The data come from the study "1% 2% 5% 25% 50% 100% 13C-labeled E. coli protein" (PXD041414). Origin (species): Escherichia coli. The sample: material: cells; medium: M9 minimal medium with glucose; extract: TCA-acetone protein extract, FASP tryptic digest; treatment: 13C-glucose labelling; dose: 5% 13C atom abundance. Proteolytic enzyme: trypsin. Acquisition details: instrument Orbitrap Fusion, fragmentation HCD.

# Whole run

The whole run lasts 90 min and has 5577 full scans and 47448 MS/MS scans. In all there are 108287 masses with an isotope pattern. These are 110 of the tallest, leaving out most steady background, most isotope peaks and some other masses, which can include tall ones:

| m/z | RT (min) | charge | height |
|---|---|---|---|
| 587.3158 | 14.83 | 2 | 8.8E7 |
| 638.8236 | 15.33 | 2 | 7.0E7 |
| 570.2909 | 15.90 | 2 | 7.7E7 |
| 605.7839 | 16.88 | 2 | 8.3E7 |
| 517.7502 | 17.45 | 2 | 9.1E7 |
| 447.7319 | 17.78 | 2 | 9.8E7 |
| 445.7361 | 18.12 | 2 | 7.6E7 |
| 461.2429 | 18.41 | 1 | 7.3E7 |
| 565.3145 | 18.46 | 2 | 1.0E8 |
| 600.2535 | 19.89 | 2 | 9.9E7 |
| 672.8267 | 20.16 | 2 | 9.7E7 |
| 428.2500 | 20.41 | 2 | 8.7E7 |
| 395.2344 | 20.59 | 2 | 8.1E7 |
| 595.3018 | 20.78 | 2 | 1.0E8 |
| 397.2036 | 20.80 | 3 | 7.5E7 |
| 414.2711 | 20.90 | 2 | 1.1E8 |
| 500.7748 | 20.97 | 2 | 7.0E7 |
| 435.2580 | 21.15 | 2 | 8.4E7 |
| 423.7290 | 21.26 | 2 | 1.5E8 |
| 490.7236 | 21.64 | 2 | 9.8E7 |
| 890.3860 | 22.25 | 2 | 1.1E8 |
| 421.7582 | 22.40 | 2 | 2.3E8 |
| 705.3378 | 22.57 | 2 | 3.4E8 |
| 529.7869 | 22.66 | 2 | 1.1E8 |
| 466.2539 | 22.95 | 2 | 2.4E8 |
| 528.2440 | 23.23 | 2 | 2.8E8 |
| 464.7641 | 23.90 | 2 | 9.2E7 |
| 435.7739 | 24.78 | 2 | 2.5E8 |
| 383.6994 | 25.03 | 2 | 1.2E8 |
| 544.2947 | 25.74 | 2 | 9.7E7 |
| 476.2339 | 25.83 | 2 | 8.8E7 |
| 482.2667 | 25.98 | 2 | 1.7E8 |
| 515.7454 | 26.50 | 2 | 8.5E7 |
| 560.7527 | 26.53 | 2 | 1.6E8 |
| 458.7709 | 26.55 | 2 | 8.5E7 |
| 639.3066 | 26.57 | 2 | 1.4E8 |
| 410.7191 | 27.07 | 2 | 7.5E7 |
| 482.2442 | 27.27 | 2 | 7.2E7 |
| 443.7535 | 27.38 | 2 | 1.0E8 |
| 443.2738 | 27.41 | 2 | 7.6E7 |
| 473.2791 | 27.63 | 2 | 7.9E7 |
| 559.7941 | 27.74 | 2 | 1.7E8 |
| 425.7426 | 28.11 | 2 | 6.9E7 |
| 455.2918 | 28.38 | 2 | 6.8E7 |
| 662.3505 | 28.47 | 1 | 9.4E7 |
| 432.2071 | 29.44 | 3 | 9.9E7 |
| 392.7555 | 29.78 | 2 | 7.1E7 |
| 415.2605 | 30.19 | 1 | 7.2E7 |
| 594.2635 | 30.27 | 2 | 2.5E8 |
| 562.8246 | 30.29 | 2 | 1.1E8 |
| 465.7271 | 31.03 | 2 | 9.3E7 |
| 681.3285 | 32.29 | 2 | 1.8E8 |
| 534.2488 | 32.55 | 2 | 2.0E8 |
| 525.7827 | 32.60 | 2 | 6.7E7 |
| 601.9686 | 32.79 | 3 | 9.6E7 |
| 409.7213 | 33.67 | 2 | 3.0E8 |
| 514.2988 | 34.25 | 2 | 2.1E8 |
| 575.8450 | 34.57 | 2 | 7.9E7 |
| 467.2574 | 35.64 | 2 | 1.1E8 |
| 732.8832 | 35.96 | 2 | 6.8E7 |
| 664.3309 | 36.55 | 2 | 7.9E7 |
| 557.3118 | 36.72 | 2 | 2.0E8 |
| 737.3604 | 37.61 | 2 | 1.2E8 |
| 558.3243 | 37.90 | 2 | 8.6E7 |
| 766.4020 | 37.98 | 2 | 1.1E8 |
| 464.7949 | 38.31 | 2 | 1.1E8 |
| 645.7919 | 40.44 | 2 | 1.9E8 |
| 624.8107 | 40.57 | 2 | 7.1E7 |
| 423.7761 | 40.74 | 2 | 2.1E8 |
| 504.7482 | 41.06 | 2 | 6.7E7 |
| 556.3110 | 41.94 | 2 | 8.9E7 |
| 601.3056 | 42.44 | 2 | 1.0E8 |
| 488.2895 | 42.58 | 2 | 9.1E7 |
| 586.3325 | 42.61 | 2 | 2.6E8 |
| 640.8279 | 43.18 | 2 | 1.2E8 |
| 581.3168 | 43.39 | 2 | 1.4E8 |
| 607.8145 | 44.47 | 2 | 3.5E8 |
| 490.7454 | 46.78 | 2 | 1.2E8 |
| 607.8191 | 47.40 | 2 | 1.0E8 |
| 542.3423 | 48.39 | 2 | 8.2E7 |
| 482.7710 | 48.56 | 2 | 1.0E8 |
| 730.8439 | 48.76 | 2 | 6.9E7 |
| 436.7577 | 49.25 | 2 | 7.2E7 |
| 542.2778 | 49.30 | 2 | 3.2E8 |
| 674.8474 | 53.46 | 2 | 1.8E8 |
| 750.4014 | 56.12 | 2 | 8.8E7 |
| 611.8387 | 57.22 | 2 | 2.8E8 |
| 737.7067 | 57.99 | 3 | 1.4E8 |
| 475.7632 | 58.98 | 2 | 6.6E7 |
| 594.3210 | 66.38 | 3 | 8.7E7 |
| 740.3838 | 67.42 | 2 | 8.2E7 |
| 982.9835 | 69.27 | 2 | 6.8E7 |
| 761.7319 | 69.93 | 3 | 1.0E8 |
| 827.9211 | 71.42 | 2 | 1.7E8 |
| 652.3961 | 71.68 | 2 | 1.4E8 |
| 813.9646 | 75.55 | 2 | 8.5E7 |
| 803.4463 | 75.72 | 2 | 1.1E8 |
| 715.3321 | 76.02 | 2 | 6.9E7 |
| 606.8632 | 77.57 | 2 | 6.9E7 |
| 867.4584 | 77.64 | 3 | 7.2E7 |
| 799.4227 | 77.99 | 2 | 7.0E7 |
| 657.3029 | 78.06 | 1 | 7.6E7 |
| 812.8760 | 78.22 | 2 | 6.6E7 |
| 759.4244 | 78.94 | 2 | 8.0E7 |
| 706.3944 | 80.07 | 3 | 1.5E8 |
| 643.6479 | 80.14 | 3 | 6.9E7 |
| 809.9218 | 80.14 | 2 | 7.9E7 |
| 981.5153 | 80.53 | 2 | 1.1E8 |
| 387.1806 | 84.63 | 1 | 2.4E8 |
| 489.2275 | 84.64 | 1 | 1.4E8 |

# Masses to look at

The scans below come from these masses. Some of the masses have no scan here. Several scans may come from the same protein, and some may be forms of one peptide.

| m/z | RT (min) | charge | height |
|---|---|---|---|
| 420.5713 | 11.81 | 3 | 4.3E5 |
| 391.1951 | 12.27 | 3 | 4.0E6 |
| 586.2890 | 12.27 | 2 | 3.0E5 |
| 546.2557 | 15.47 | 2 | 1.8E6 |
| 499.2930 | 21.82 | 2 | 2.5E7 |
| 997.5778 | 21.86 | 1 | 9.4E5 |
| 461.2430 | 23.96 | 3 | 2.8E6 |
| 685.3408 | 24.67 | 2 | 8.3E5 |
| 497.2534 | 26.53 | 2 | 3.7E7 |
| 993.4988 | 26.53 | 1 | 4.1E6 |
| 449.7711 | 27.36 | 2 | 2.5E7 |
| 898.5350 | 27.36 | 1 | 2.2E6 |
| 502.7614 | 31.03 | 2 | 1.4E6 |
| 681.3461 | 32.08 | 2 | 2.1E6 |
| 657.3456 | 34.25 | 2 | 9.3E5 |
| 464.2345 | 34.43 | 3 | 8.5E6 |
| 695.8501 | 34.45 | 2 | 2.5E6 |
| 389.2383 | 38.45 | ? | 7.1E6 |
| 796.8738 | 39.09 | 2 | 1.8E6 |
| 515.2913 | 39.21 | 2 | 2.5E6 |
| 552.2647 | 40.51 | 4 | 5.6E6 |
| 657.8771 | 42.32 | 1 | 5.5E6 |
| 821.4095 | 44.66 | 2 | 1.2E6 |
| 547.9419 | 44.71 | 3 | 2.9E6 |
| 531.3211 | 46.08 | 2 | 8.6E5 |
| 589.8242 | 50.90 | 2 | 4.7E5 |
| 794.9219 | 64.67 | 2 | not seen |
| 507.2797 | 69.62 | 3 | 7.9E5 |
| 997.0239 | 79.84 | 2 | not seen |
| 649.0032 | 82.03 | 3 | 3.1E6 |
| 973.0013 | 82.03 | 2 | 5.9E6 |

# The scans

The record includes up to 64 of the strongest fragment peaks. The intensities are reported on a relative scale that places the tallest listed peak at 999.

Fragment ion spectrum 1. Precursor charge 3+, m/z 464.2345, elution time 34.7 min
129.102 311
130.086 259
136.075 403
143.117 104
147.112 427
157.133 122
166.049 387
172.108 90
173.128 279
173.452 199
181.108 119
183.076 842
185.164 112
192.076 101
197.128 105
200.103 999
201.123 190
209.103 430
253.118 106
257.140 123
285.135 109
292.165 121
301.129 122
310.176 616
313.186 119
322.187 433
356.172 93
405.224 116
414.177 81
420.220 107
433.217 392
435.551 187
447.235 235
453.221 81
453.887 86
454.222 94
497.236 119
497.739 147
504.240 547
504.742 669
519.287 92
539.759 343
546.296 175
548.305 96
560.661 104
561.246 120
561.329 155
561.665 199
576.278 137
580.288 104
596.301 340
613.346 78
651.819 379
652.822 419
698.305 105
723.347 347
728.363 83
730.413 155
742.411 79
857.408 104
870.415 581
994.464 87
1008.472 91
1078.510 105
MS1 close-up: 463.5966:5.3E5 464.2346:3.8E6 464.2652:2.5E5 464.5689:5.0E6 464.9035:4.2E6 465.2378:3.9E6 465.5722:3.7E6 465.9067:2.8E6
Best hit: AQIAHFFEHYK (99%)
Source protein: Inorganic pyrophosphatase (ppa, P0A7B0)
Fragment ions:
* 200.103 = b2
* 183.076 = b2-NH3
* 504.742 = y7^2+ isotope
* 310.176 = y2
* 870.415 = y6
* 504.240 = y7^2+
* 322.187 = int. IAH
* 209.103 = int. AH
* 147.112 = y1
* 136.075 = imm(Y)
* 651.819 = y10-NH3^2+
* 723.347 = y5
* 539.759 = y8^2+
* 596.301 = y9^2+
* 129.102 = y1-H2O
* 130.086 = y1-NH3
* 447.235 = y3
* 576.278 = y4
* 257.140 = int. HF-CO
* 301.129 = int. HY
* 292.165 = y2-H2O
* 561.246 = int. HFFE
* 181.108 = int. AH-CO
* 313.186 = b3
* 285.135 = int. HF
* 1078.510 = y8
* 356.172 = int. AHF
* 172.108 = a2
* 414.177 = int. FEH

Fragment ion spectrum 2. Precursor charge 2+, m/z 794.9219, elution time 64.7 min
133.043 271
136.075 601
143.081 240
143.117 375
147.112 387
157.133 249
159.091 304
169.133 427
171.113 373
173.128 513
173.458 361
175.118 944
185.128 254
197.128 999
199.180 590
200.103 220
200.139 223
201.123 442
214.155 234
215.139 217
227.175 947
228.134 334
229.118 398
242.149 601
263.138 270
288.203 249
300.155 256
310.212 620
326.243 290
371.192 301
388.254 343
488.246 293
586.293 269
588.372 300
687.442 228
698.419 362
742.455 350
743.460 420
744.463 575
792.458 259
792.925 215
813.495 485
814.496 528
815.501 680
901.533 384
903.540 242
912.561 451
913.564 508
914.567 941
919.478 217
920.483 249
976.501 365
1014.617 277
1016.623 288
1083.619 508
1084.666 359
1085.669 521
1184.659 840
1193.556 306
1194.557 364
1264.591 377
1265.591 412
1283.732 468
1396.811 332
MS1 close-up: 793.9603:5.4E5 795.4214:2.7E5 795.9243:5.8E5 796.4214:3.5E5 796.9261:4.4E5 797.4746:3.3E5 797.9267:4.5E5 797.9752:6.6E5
Best hit: AAGGC(cam)SAIDVVSILQK (90%)
Source protein: Protein YhfA (yhfA, P0ADX3)
Fragment ions:
* 147.112 = y1
* 901.533 = y8
* 388.254 = y3
* 588.372 = y5
* 1014.617 = y9
* 133.043 = imm(C(cam))
* 143.081 = b2
* 687.442 = y6
* 200.103 = b3

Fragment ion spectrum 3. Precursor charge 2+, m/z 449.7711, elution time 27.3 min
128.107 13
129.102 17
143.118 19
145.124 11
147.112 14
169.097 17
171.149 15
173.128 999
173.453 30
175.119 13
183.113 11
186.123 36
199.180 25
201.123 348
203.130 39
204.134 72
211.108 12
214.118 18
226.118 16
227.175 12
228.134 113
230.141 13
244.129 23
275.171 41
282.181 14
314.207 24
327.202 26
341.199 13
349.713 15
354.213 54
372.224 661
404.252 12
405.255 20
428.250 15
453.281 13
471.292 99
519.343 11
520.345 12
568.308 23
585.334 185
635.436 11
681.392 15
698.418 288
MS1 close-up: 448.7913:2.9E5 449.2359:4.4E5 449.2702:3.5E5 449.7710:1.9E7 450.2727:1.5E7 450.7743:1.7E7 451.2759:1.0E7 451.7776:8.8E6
Best hit: SLLNVPAGK (99%)
Source protein: Inorganic pyrophosphatase (ppa, P0A7B0)
Fragment ions:
* 173.128 = a2
* 372.224 = y4
* 201.123 = b2
* 698.418 = y7
* 585.334 = y6
* 228.134 = int. LN
* 471.292 = y5
* 204.134 = y2
* 354.213 = y4-H2O
* 275.171 = y3
* 186.123 = y2-H2O
* 327.202 = int. LNV
* 199.180 = int. LL-CO
* 314.207 = b3
* 568.308 = y6-NH3
* 214.118 = int. NV
* 129.102 = y1-H2O
* 169.097 = int. PA
* 226.118 = int. PAG
* 349.713 = y7^2+
* 428.250 = b4
* 681.392 = y7-NH3
* 147.112 = y1
* 341.199 = y7-NH3^2+
* 227.175 = int. LL
* 183.113 = b2-H2O

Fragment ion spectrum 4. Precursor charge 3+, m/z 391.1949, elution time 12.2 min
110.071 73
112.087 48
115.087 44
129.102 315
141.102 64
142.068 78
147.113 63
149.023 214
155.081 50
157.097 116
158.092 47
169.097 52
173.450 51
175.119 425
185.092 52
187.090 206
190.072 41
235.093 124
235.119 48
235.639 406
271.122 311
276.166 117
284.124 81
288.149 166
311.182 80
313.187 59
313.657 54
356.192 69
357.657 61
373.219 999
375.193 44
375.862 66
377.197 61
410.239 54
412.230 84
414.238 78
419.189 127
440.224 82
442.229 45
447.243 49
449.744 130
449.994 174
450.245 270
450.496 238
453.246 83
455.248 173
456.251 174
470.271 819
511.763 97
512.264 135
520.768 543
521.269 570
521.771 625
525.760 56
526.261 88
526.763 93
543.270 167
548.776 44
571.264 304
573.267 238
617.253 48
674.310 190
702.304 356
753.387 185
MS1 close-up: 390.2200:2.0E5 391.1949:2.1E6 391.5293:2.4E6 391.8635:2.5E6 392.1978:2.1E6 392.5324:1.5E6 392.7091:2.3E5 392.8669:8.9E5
Best hit: MMRPGEPPTR (99%)
Source protein: DNA-directed RNA polymerase subunit beta (rpoB, P0A8V4)
Fragment ions:
* 373.219 = y3
* 470.271 = y4
* 521.771 = y9^2+ 2nd isotope
* 521.269 = y9^2+ isotope
* 520.768 = y9^2+
* 175.119 = y1
* 235.639 = y4^2+
* 702.304 = b6
* 573.267 = b5
* 674.310 = a6
* 753.387 = y7
* 455.248 = y8^2+
* 288.149 = int. MR
* 419.189 = b3
* 235.093 = a2
* 276.166 = y2
* 511.763 = y9-H2O^2+
* 453.246 = y4-NH3
* 440.224 = int. RPGE
* 284.124 = int. PGE
* 311.182 = int. RPG
* 356.192 = y3-NH3
* 377.197 = y7^2+
* 155.081 = int. PG
* 112.087 = imm(R-NH3)
* 158.092 = y1-NH3

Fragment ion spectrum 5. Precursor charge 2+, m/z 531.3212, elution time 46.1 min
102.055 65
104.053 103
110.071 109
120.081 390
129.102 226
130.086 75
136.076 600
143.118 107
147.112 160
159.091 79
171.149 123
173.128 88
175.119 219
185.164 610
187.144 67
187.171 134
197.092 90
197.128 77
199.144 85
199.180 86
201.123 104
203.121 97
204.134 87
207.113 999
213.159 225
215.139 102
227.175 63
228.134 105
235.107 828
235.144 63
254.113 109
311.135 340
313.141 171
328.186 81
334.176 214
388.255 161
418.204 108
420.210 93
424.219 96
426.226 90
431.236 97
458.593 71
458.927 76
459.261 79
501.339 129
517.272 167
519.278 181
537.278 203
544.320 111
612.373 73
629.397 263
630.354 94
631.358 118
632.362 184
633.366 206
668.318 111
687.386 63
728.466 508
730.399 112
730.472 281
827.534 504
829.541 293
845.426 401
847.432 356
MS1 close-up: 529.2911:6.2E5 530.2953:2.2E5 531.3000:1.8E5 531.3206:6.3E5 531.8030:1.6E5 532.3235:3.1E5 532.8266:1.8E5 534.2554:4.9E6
Best hit: AYVVQLGALK (99%)
Source protein: Cell division protein DedD (dedD, P09549)
Fragment ions:
* 207.113 = a2
* 235.107 = b2
* 136.076 = imm(Y)
* 728.466 = y7
* 827.534 = y8
* 629.397 = y6
* 129.102 = y1-H2O
* 334.176 = b3
* 388.255 = y4
* 147.112 = y1
* 501.339 = y5
* 130.086 = y1-NH3
* 612.373 = y6-NH3

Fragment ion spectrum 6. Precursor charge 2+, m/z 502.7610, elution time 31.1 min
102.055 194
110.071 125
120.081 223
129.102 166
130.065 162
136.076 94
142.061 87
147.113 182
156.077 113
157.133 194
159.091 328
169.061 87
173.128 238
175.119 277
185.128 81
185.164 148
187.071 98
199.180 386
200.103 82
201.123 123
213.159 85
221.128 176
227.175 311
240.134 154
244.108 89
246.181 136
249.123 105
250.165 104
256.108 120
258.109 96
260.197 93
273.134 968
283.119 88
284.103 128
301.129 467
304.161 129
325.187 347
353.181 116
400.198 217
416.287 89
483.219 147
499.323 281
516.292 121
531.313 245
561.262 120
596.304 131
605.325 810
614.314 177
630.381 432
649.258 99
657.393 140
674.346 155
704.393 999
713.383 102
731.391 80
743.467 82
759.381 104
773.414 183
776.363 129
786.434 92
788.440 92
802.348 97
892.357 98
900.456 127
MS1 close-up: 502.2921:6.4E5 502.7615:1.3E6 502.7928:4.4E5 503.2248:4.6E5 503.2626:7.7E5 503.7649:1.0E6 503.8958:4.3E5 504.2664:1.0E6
Best hit: NWVTTVER (90%)
Source protein: Probable L,D-transpeptidase ErfK/SrfK (erfK, P39176)
Fragment ions:
* 704.393 = y6
* 273.134 = a2
* 605.325 = y5
* 301.129 = b2
* 159.091 = imm(W)
* 175.119 = y1
* 400.198 = b3
* 102.055 = imm(E)
* 304.161 = y2
* 284.103 = b2-NH3
* 283.119 = b2-H2O

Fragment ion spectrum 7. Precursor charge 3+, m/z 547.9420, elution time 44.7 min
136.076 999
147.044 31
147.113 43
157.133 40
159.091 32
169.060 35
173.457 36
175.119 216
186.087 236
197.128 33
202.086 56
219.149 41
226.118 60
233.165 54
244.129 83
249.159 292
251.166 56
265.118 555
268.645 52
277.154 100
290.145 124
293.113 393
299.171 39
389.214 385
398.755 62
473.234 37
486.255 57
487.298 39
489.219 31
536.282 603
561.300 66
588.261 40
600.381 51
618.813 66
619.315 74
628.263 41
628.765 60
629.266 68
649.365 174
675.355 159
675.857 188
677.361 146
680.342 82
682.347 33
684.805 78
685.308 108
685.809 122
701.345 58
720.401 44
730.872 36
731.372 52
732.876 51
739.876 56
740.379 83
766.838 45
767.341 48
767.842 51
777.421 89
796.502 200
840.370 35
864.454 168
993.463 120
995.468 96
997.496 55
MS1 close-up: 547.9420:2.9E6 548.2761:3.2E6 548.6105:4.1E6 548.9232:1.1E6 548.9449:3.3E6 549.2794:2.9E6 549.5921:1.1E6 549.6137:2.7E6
Best hit: YEIDKESGALFVDR (99%)
Source protein: Inorganic pyrophosphatase (ppa, P0A7B0)
Fragment ions:
* 136.076 = imm(Y)
* 536.282 = y4
* 265.118 = a2
* 293.113 = b2
* 389.214 = y3
* 175.119 = y1
* 675.857 = y12^2+ isotope
* 649.365 = y5
* 864.454 = y8
* 675.355 = y12^2+
* 290.145 = y2
* 777.421 = y7
* 740.379 = y13^2+ isotope
* 244.129 = int. DK
* 619.315 = y11^2+ isotope
* 561.300 = y10^2+
* 618.813 = y11^2+
* 486.255 = int. EIDK
* 739.876 = y13^2+
* 731.372 = y13-H2O^2+ isotope
* 268.645 = y4^2+
* 720.401 = y6
* 730.872 = y13-H2O^2+
Probable second peptide in the scan: ANLPVLAIQR, 2+, precursor 547.84. Ions: b2 186.087, b3 299.171, y4 487.298, y5 600.381, y7 796.502

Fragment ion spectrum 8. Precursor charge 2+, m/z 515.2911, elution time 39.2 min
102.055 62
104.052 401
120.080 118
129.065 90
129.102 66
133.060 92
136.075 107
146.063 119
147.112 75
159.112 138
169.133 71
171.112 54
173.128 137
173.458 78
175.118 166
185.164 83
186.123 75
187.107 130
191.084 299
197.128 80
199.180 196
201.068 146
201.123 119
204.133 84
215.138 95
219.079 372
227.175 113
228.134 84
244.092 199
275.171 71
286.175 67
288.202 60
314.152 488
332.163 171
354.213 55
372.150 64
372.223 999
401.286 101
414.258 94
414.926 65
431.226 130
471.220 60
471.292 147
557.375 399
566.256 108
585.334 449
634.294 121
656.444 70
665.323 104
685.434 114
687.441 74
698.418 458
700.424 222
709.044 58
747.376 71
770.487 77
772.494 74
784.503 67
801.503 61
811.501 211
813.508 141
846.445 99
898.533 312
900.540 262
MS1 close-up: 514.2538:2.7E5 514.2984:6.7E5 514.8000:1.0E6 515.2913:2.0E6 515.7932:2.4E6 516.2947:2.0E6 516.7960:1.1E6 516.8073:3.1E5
Relative to scan 3, the neutral mass is about 131.04 Da heavier. The peaks in common include that scan's y1, y2, y3, y4, y5, y6 and y7. Shifted by that mass: that scan's b2 to 332.163 (b3 here).
Best hit: MSLLNVPAGK (99%)
Source protein: Inorganic pyrophosphatase (ppa, P0A7B0)
Fragment ions:
* 372.223 = y4
* 314.152 = b3-H2O
* 698.418 = y7
* 585.334 = y6
* 104.052 = imm(M)
* 219.079 = b2
* 898.533 = y9
* 191.084 = a2
* 811.501 = y8
* 199.180 = int. LL-CO
* 332.163 = b3
* 471.292 = y5
* 201.068 = b2-H2O
* 173.128 = int. SL-CO
* 187.107 = y2-NH3
* 201.123 = int. SL
* 227.175 = int. LL
* 228.134 = int. LN
* 204.133 = y2
* 197.128 = int. VP
* 147.112 = y1
* 186.123 = y2-H2O
* 275.171 = y3
* 169.133 = int. VP-CO
* 129.102 = y1-H2O
* 354.213 = y4-H2O
Probable second peptide in the scan: AGENVGVLLR, 2+, precursor 514.30. Ions: b2 129.065, y1 175.118, y2 288.202, b4 372.150, y3 401.286, b5 471.220, y5 557.375, y6 656.444, y7 770.487

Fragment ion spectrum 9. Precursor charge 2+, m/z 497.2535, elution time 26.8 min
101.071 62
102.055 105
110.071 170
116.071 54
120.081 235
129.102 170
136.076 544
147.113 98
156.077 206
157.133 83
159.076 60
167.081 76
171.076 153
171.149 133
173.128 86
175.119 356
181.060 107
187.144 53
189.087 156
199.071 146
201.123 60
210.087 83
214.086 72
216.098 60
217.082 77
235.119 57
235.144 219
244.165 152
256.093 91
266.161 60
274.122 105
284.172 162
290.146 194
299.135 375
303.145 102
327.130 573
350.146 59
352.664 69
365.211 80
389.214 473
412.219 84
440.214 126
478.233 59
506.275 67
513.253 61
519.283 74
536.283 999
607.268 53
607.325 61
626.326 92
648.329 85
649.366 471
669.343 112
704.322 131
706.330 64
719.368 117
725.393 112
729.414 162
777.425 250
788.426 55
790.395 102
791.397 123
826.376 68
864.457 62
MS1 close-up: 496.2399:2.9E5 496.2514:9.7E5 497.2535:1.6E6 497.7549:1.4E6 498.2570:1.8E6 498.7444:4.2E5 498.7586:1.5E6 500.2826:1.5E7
Against scan 7, the neutral mass is about 648.31 Da lighter. Shared peaks include scan 7's y1, y2, y3, y4, y5, y7 and y8.
Best hit: ESGALFVDR (99%)
Source protein: Inorganic pyrophosphatase (ppa, P0A7B0)
Fragment ions:
* 536.283 = y4
* 327.130 = b4-H2O
* 389.214 = y3
* 649.366 = y5
* 175.119 = y1
* 777.425 = y7
* 120.081 = imm(F)
* 290.146 = y2
* 189.087 = a2
* 199.071 = b2-H2O
* 440.214 = b5-H2O
* 102.055 = a1
* 256.093 = b3-H2O
* 217.082 = b2
* 864.457 = y8
* 216.098 = int. SGA

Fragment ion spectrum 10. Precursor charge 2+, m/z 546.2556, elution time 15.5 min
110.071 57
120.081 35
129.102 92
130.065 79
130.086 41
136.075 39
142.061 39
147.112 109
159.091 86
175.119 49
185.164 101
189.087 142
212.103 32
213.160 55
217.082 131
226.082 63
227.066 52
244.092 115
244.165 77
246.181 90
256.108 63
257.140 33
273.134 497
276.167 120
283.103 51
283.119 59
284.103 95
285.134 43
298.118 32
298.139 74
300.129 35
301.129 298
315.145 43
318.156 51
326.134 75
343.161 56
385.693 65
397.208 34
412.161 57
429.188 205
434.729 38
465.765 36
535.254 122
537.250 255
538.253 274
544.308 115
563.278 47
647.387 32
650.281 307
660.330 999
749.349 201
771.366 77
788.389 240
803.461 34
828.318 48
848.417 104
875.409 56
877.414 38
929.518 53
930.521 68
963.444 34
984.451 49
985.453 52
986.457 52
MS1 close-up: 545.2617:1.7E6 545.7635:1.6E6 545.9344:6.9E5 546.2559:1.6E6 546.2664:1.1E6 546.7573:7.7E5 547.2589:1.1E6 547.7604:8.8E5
Best hit: QDVVDC(cam)EVK (99%)
Source protein: Protein YhfA (yhfA, P0ADX3)
Fragment ions:
* 650.281 = y5
* 537.250 = parent-H2O^2+
* 749.349 = y6
* 535.254 = y4
* 244.092 = b2
* 147.112 = y1
* 848.417 = y7
* 129.102 = y1-H2O
* 246.181 = y2
* 326.134 = b3-NH3
* 226.082 = b2-H2O
* 343.161 = b3
* 227.066 = b2-NH3
* 828.318 = b7-H2O
* 130.086 = y1-NH3
* 963.444 = y8
Probable second peptide in the scan: NWQPSAETR, 2+, precursor 544.76. Ions: y1 175.119, y2 276.167, b2 301.129, b3 429.188, y5 563.278, y6 660.330, y7 788.389

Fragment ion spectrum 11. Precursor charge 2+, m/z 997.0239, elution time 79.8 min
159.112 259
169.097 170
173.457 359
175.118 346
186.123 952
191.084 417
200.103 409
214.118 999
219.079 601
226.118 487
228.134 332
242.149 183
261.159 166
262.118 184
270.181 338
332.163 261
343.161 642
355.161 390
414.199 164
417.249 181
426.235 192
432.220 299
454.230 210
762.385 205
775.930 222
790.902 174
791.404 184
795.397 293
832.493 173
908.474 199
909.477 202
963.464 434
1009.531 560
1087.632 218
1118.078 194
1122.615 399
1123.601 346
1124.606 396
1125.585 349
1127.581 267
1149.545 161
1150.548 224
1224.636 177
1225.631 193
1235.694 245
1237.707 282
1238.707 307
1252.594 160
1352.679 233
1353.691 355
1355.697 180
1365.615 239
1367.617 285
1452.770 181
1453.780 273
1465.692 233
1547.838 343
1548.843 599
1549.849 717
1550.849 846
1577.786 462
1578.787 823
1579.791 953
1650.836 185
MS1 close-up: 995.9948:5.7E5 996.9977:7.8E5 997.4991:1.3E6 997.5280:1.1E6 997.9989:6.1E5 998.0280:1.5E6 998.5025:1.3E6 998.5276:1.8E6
Best hit: SMLNPGSALLTLSYLGAER (99%)
Source protein: Enoyl-[acyl-carrier-protein] reductase [NADH] FabI (fabI, P0AEK5)
Fragment ions:
* 1550.849 = y15 3rd isotope
* 1549.849 = y15 2nd isotope
* 219.079 = b2
* 1548.843 = y15 isotope
* 1009.531 = y9
* 191.084 = a2
* 1122.615 = y10
* 175.118 = y1
* 1547.838 = y15
* 432.220 = y4
* 795.397 = y7
* 332.163 = b3
* 1235.694 = y11
* 909.477 = y8 isotope
* 908.474 = y8

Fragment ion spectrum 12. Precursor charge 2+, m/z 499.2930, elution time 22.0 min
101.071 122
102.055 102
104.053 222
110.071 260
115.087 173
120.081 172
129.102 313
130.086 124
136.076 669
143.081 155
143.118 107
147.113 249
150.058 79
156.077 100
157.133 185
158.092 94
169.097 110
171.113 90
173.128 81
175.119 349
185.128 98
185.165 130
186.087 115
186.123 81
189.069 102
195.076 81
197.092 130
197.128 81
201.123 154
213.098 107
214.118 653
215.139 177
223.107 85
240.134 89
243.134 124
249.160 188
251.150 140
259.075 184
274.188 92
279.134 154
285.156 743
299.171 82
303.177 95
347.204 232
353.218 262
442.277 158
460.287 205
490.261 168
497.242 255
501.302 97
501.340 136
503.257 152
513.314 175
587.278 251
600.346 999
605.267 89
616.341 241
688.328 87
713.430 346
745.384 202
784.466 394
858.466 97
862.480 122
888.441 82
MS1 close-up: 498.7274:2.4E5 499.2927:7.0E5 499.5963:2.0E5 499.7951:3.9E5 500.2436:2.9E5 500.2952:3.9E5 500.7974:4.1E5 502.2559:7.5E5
Best hit: VNAISAGPIR (99%)
Source protein: Enoyl-[acyl-carrier-protein] reductase [NADH] FabI (fabI, P0AEK5)
Fragment ions:
* 600.346 = y6
* 285.156 = b3
* 214.118 = b2
* 784.466 = y8
* 175.119 = y1
* 713.430 = y7
* 513.314 = y5
* 442.277 = y4
* 197.092 = b2-NH3
* 158.092 = y1-NH3
* 299.171 = int. NAI
* 186.123 = a2

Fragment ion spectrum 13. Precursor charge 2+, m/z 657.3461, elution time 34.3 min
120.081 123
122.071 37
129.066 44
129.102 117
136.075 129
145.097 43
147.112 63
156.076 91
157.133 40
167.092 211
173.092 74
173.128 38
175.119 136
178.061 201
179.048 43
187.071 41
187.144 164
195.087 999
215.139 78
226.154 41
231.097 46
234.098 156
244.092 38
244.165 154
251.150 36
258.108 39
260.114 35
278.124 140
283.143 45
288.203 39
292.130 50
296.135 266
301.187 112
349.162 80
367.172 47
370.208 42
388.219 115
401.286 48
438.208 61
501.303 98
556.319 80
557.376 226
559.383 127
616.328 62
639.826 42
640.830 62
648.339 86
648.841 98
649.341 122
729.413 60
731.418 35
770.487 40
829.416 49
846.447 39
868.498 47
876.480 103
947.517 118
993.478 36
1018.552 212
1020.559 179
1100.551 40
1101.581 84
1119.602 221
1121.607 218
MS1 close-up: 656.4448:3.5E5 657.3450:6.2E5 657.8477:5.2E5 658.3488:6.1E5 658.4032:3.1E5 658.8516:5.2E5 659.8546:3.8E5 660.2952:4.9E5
Best hit: GHTAAFIDLSGPK (99%)
Source protein: dCTP deaminase (dcd, P63902)
Fragment ions:
* 195.087 = b2
* 296.135 = b3
* 1119.602 = y11
* 1018.552 = y10
* 167.092 = a2
* 244.165 = y2
* 278.124 = b3-H2O
* 120.081 = imm(F)
* 649.341 = parent-H2O^2+ 2nd isotope
* 947.517 = y9
* 129.102 = y1-H2O
* 388.219 = y4
* 301.187 = y3
* 876.480 = y8
* 501.303 = y5
* 648.841 = parent-H2O^2+ isotope
* 648.339 = parent-H2O^2+
* 1101.581 = y11-H2O
* 349.162 = b4-H2O
* 173.092 = int. TA
* 147.112 = y1
* 616.328 = y6
* 438.208 = b5
* 729.413 = y7
* 367.172 = b4
* 145.097 = int. TA-CO
* 370.208 = y4-H2O
* 226.154 = y2-H2O

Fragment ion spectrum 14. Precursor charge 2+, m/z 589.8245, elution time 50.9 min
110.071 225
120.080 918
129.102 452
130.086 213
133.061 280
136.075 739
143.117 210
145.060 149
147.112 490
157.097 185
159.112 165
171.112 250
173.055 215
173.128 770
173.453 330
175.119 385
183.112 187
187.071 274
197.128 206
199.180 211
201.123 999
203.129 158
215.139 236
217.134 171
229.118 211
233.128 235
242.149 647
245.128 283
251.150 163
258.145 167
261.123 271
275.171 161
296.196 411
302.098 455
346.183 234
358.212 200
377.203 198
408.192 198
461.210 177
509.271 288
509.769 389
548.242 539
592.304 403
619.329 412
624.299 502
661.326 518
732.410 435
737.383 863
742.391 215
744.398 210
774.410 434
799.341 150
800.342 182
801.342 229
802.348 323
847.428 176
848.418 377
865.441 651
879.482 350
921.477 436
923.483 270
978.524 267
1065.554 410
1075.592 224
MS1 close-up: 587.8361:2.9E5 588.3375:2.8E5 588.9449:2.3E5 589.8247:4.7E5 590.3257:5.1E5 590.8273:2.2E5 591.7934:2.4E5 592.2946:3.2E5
Best hit: LSIQLDSFQK (99%)
Source protein: DNA-directed RNA polymerase subunit beta (rpoB, P0A8V4)
Fragment ions:
* 201.123 = b2
* 120.080 = imm(F)
* 737.383 = y6
* 173.128 = a2
* 865.441 = y7
* 624.299 = y5
* 147.112 = y1
* 129.102 = y1-H2O
* 296.196 = b3-H2O
* 1065.554 = y9
* 848.418 = y7-NH3
* 509.271 = y4
* 978.524 = y8
* 130.086 = y1-NH3
* 183.112 = b2-H2O
* 847.428 = y7-H2O
* 258.145 = y2-NH3
* 275.171 = y2

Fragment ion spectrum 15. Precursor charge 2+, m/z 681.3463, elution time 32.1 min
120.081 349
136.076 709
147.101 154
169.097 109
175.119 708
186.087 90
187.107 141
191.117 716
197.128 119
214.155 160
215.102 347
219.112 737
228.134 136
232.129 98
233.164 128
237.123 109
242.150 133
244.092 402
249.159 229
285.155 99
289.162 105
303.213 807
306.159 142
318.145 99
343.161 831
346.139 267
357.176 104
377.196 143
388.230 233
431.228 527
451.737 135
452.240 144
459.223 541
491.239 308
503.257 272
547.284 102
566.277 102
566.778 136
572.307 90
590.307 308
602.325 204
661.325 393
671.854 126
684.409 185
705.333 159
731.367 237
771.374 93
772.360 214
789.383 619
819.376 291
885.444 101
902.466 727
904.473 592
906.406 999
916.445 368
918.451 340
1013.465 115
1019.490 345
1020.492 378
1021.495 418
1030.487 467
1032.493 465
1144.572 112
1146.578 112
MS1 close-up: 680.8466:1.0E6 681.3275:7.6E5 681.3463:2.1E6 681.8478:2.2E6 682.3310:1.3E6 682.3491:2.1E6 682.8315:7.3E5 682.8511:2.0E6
Best hit: AFINGQEVDVNR (99%)
Source protein: Probable L,D-transpeptidase ErfK/SrfK (erfK, P39176)
Fragment ions:
* 219.112 = b2
* 191.117 = a2
* 175.119 = y1
* 1030.487 = y9
* 916.445 = y8
* 120.081 = imm(F)
* 503.257 = b5
* 731.367 = y6
* 388.230 = y3
* 602.325 = y5
* 1013.465 = y9-NH3
* 289.162 = y2
* 357.176 = int. QEV
* 285.155 = int. ING
Probable second peptide in the scan: VDQLSNDVNAMR, 2+, precursor 681.33. Ions: b2 215.102, y2 306.159, b3 343.161, y3 377.196, y4 491.239, y5 590.307, y6 705.333, y7 819.376, y8 906.406, y9 1019.490

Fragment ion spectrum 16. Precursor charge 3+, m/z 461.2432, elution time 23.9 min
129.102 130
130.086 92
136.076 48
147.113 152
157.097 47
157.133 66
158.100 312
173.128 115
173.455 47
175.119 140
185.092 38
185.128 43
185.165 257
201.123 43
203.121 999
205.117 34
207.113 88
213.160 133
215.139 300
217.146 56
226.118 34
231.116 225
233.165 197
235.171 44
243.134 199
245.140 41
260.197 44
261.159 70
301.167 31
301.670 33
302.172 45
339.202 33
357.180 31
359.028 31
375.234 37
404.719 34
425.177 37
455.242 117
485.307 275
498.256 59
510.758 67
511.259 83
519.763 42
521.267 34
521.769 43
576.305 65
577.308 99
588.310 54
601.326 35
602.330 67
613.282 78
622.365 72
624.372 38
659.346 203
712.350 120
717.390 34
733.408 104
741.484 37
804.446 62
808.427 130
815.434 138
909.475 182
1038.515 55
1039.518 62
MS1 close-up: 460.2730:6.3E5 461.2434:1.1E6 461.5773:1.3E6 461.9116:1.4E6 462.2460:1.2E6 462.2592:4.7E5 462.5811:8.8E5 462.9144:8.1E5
Best hit: MVLETGEHPGALK (99%)
Source protein: Pyrroline-5-carboxylate reductase (proC, P0A9L8)
Fragment ions:
* 203.121 = a2
* 215.139 = int. LE-CO
* 485.307 = y5
* 185.165 = int. VL-CO
* 231.116 = b2
* 243.134 = int. LE
* 909.475 = y9
* 147.113 = y1
* 213.160 = int. VL
* 808.427 = y8
* 129.102 = y1-H2O
* 455.242 = y9^2+
* 130.086 = y1-NH3
* 511.259 = y10-H2O^2+ isotope
* 622.365 = y6
* 510.758 = y10-H2O^2+
* 157.133 = int. AL-CO
* 576.305 = y11^2+
* 1039.518 = y10 isotope
* 1038.515 = y10
* 260.197 = y2
* 185.128 = int. AL
* 519.763 = y10^2+
* 425.177 = int. TGEH
* 404.719 = y8^2+
* 226.118 = int. PGA
* 339.202 = int. PGAL

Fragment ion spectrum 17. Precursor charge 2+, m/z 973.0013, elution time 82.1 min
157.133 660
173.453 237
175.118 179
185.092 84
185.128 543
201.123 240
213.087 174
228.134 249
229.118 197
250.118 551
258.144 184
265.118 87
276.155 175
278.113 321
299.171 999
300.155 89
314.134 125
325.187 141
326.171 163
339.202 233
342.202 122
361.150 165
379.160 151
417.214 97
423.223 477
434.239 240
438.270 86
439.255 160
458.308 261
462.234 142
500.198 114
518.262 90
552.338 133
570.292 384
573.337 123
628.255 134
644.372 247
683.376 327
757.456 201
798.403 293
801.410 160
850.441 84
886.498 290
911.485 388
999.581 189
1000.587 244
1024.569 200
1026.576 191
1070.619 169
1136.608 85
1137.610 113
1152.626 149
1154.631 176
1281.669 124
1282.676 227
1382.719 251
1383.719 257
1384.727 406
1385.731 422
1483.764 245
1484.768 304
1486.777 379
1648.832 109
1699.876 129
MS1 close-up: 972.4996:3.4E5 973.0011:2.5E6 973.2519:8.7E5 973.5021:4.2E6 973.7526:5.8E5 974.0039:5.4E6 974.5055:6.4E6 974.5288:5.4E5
Best hit: ALNYTTEQILDLFFEK (99%)
Source protein: DNA-directed RNA polymerase subunit beta (rpoB, P0A8V4)
Fragment ions:
* 299.171 = b3
* 157.133 = a2
* 185.128 = b2
* 423.223 = y3
* 1385.731 = y11 3rd isotope
* 1384.727 = y11 2nd isotope
* 911.485 = y7
* 570.292 = y4
* 683.376 = y5
* 1484.768 = y12 isotope
* 798.403 = y6
* 1383.719 = y11 isotope
* 1382.719 = y11
* 1483.764 = y12
* 434.239 = a4
* 1024.569 = y8
* 258.144 = y2-H2O
* 276.155 = y2
* 361.150 = int. NYT-H2O
* 379.160 = int. NYT
* 1152.626 = y9
* 462.234 = b4
* 1281.669 = y10
* 342.202 = int. ILD

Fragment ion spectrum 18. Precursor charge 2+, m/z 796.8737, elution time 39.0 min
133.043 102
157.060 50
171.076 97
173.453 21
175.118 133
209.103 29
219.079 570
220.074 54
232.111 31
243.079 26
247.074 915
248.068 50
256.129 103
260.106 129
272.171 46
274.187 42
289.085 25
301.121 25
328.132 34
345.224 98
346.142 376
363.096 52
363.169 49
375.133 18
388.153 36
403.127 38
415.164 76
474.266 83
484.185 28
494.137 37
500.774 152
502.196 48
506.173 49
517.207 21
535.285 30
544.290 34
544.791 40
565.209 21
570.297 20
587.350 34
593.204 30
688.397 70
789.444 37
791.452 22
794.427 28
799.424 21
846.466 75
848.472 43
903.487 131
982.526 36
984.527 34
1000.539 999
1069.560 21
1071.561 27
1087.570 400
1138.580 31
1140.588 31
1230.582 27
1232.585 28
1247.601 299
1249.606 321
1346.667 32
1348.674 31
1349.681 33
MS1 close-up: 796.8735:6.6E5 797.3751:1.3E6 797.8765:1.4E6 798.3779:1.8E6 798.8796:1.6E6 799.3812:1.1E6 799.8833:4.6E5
Best hit: DMVC(cam)SPGGTTIEAVR (99%)
Source protein: Pyrroline-5-carboxylate reductase (proC, P0A9L8)
Fragment ions:
* 1000.539 = y10
* 247.074 = b2
* 219.079 = a2
* 1087.570 = y11
* 346.142 = b3
* 1247.601 = y12
* 500.774 = y10^2+
* 175.118 = y1
* 903.487 = y9
* 260.106 = int. VC(cam)
* 133.043 = imm(C(cam))
* 345.224 = y3
* 474.266 = y4
* 846.466 = y8
* 688.397 = y6
* 220.074 = int. C(cam)S-CO
* 248.068 = int. C(cam)S
* 506.173 = b4
* 274.187 = y2
* 544.791 = y11^2+ isotope
* 789.444 = y7
* 982.526 = y10-H2O
* 328.132 = b3-H2O
* 587.350 = y5
* 544.290 = y11^2+
* 1346.667 = y13
* 232.111 = int. VC(cam)-CO
* 535.285 = y11-H2O^2+
* 593.204 = b5
* 1230.582 = y12-NH3
* 1069.560 = y11-H2O
* 565.209 = a5

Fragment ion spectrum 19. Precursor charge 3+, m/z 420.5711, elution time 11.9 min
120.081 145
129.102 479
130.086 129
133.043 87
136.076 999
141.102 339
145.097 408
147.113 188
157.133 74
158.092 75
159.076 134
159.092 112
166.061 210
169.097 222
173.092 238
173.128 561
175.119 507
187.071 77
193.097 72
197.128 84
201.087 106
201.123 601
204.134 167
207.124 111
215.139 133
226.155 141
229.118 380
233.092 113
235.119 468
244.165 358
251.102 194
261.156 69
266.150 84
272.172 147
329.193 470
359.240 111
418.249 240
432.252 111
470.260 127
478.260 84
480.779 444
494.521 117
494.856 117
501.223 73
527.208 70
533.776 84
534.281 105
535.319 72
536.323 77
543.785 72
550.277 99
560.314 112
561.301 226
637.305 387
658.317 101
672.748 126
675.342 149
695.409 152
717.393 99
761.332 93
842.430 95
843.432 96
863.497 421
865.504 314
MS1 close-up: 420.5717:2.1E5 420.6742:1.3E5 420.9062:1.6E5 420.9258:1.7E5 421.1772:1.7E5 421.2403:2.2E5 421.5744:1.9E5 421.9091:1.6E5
Best hit: VEAPPAPKPEPK (99%)
Source protein: Cell division protein DedD (dedD, P09549)
Fragment ions:
* 201.123 = a2
* 129.102 = y1-H2O
* 480.779 = y9^2+
* 863.497 = y8
* 229.118 = b2
* 244.165 = y2
* 147.113 = y1
* 695.409 = y6
* 226.155 = y2-H2O
* 130.086 = y1-NH3
* 470.260 = y4
* 432.252 = y8^2+
* 266.150 = int. APP

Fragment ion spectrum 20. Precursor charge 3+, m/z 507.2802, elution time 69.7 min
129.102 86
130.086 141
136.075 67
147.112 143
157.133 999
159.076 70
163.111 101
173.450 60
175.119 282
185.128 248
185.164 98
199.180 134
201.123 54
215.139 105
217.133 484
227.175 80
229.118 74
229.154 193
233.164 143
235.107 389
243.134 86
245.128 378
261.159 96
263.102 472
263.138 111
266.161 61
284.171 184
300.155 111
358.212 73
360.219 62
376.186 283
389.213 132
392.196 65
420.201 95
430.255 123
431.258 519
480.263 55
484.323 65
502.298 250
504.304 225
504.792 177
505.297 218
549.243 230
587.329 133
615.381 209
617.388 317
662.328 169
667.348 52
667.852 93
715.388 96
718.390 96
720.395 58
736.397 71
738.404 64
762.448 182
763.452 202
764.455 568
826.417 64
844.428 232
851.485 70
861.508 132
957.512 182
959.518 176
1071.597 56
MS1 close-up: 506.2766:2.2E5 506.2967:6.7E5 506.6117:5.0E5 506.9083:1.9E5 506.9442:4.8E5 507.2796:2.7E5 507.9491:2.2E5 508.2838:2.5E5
Best hit: ALDFLLEQGFVHK with an M+3 precursor (90%)
Fragment ions:
* 157.133 = a2
* 376.186 = int. LDF
* 185.128 = b2
* 844.428 = y7
* 284.171 = y2
* 957.512 = y8
* 147.112 = y1
* 130.086 = y1-NH3
* 587.329 = y5
* 300.155 = b3
* 715.388 = y6
* 129.102 = y1-H2O
* 826.417 = y7-H2O
* 266.161 = y2-H2O

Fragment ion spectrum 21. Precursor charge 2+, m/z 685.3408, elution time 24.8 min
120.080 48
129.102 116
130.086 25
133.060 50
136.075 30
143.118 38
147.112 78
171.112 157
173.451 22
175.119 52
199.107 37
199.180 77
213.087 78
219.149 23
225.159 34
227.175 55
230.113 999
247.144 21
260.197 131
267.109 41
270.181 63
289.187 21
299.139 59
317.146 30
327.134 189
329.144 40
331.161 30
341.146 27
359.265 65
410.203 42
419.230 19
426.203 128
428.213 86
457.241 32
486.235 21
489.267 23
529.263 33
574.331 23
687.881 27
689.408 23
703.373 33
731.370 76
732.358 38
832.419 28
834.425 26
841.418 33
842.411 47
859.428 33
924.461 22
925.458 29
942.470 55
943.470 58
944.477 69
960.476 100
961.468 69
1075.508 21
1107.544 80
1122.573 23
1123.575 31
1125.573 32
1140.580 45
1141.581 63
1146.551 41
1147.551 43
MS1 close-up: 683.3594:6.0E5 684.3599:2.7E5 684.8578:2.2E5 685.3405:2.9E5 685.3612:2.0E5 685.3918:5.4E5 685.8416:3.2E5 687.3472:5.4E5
Best hit: KQEAPTWTPTPN (99%)
Source protein: Probable L,D-transpeptidase ErfK/SrfK (erfK, P39176)
Fragment ions:
* 230.113 = y2
* 428.213 = y4
* 213.087 = y2-NH3
* 944.477 = b8 2nd isotope
* 943.470 = b8 isotope
* 942.470 = b8
* 133.060 = y1
* 410.203 = y4-H2O
* 329.144 = int. QEA
* 841.418 = b7
* 529.263 = y5
* 457.241 = b4
* 331.161 = y3
* 924.461 = b8-H2O
* 486.235 = int. PTWT

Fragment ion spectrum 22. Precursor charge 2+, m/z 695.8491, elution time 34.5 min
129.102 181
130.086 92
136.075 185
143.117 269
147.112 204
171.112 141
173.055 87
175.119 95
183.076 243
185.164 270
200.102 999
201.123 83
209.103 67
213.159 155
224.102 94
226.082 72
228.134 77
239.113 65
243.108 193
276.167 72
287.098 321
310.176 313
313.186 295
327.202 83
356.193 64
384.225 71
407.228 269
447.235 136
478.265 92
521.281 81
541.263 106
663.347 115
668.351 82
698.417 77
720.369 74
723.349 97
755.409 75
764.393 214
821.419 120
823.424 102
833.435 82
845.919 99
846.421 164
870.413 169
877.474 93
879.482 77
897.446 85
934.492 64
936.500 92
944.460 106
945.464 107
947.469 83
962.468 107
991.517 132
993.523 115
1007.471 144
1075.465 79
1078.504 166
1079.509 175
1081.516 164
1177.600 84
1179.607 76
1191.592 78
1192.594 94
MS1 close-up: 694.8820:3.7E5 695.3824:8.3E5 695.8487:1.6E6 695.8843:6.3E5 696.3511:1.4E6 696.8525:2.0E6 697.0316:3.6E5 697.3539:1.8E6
Same neutral mass as scan 1, in a different charge state and at about the same time. The peaks in common include scan 1's b2, b3, y1, y2, y3, y5, y6 and y8.
Best hit: AQIAHFFEHYK (99%)
Source protein: Inorganic pyrophosphatase (ppa, P0A7B0)
Fragment ions:
* 200.102 = b2
* 310.176 = y2
* 313.186 = b3
* 183.076 = b2-NH3
* 147.112 = y1
* 136.075 = imm(Y)
* 129.102 = y1-H2O
* 1079.509 = y8 isotope
* 870.413 = y6
* 1078.504 = y8
* 1081.516 = b9
* 1007.471 = y7
* 447.235 = y3
* 945.464 = b8 isotope
* 541.263 = b9^2+
* 944.460 = b8
* 723.349 = y5
* 1192.594 = y9 isotope
* 130.086 = y1-NH3
* 668.351 = b6
* 521.281 = b5
* 1191.592 = y9
* 384.225 = b4
* 209.103 = int. AH
Probable second peptide in the scan: VINQLTGGLAGM(ox)AK, 2+, precursor 694.88. Ions: b2 213.159, b3 327.202, y7 663.347, y8 720.369, y9 821.419

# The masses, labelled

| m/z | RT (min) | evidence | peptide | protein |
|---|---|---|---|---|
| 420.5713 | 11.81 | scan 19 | VEAPPAPKPEPK | dedD |
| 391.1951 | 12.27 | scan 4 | MMRPGEPPTR | rpoB |
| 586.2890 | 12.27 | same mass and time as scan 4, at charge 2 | MMRPGEPPTR | rpoB |
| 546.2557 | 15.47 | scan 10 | QDVVDC(cam)EVK | yhfA |
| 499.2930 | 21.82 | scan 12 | VNAISAGPIR | fabI |
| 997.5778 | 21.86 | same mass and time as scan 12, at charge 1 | VNAISAGPIR | fabI |
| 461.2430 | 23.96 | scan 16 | MVLETGEHPGALK | proC |
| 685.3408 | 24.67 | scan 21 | KQEAPTWTPTPN | erfK |
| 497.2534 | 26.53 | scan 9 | ESGALFVDR | ppa |
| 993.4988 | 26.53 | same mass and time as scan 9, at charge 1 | ESGALFVDR | ppa |
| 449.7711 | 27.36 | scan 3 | SLLNVPAGK | ppa |
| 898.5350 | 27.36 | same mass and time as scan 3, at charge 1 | SLLNVPAGK | ppa |
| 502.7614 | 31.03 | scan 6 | NWVTTVER | erfK |
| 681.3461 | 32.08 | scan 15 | AFINGQEVDVNR | erfK |
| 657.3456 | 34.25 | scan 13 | GHTAAFIDLSGPK | dcd |
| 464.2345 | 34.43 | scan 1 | AQIAHFFEHYK | ppa |
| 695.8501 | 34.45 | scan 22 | AQIAHFFEHYK | ppa |
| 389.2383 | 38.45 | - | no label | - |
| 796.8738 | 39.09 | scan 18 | DMVC(cam)SPGGTTIEAVR | proC |
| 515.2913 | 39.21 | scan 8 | MSLLNVPAGK | ppa |
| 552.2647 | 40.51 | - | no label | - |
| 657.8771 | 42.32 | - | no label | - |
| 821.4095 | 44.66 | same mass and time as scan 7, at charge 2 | YEIDKESGALFVDR | ppa |
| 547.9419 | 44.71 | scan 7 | YEIDKESGALFVDR | ppa |
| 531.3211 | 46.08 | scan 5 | AYVVQLGALK | dedD |
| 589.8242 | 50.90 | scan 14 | LSIQLDSFQK | rpoB |
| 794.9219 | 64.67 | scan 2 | AAGGC(cam)SAIDVVSILQK | yhfA |
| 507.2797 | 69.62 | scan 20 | ALDFLLEQGFVHK with an M+3 precursor | - |
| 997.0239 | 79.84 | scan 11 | SMLNPGSALLTLSYLGAER | fabI |
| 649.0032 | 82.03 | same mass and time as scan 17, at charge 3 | ALNYTTEQILDLFFEK | rpoB |
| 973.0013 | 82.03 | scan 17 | ALNYTTEQILDLFFEK | rpoB |

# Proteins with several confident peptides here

- Scans 1, 3, 7, 8, 9 and 22: 5 peptides of Inorganic pyrophosphatase (ppa, P0A7B0). These scans cover residues 1-10, 31-44 and 133-143 of its 176 residues.
- Scans 2 and 10: 2 peptides of Protein YhfA (yhfA, P0ADX3). These scans cover residues 43-58 and 61-69 of its 134 residues.
- Scans 4, 14 and 17: 3 peptides of DNA-directed RNA polymerase subunit beta (rpoB, P0A8V4). These scans cover residues 28-37, 212-227 and 369-378 of its 1342 residues.
- Scans 5 and 19: 2 peptides of Cell division protein DedD (dedD, P09549). These scans cover residues 119-130 and 143-152 of its 220 residues.
- Scans 6, 15 and 21: 3 peptides of Probable L,D-transpeptidase ErfK/SrfK (erfK, P39176). These scans cover residues 134-153 and 276-287 of its 310 residues.
- Scans 11 and 12: 2 peptides of Enoyl-[acyl-carrier-protein] reductase [NADH] FabI (fabI, P0AEK5). These scans cover residues 133-151 and 184-193 of its 262 residues.
- Scans 16 and 18: 2 peptides of Pyrroline-5-carboxylate reductase (proC, P0A9L8). These scans cover residues 214-241 of its 269 residues.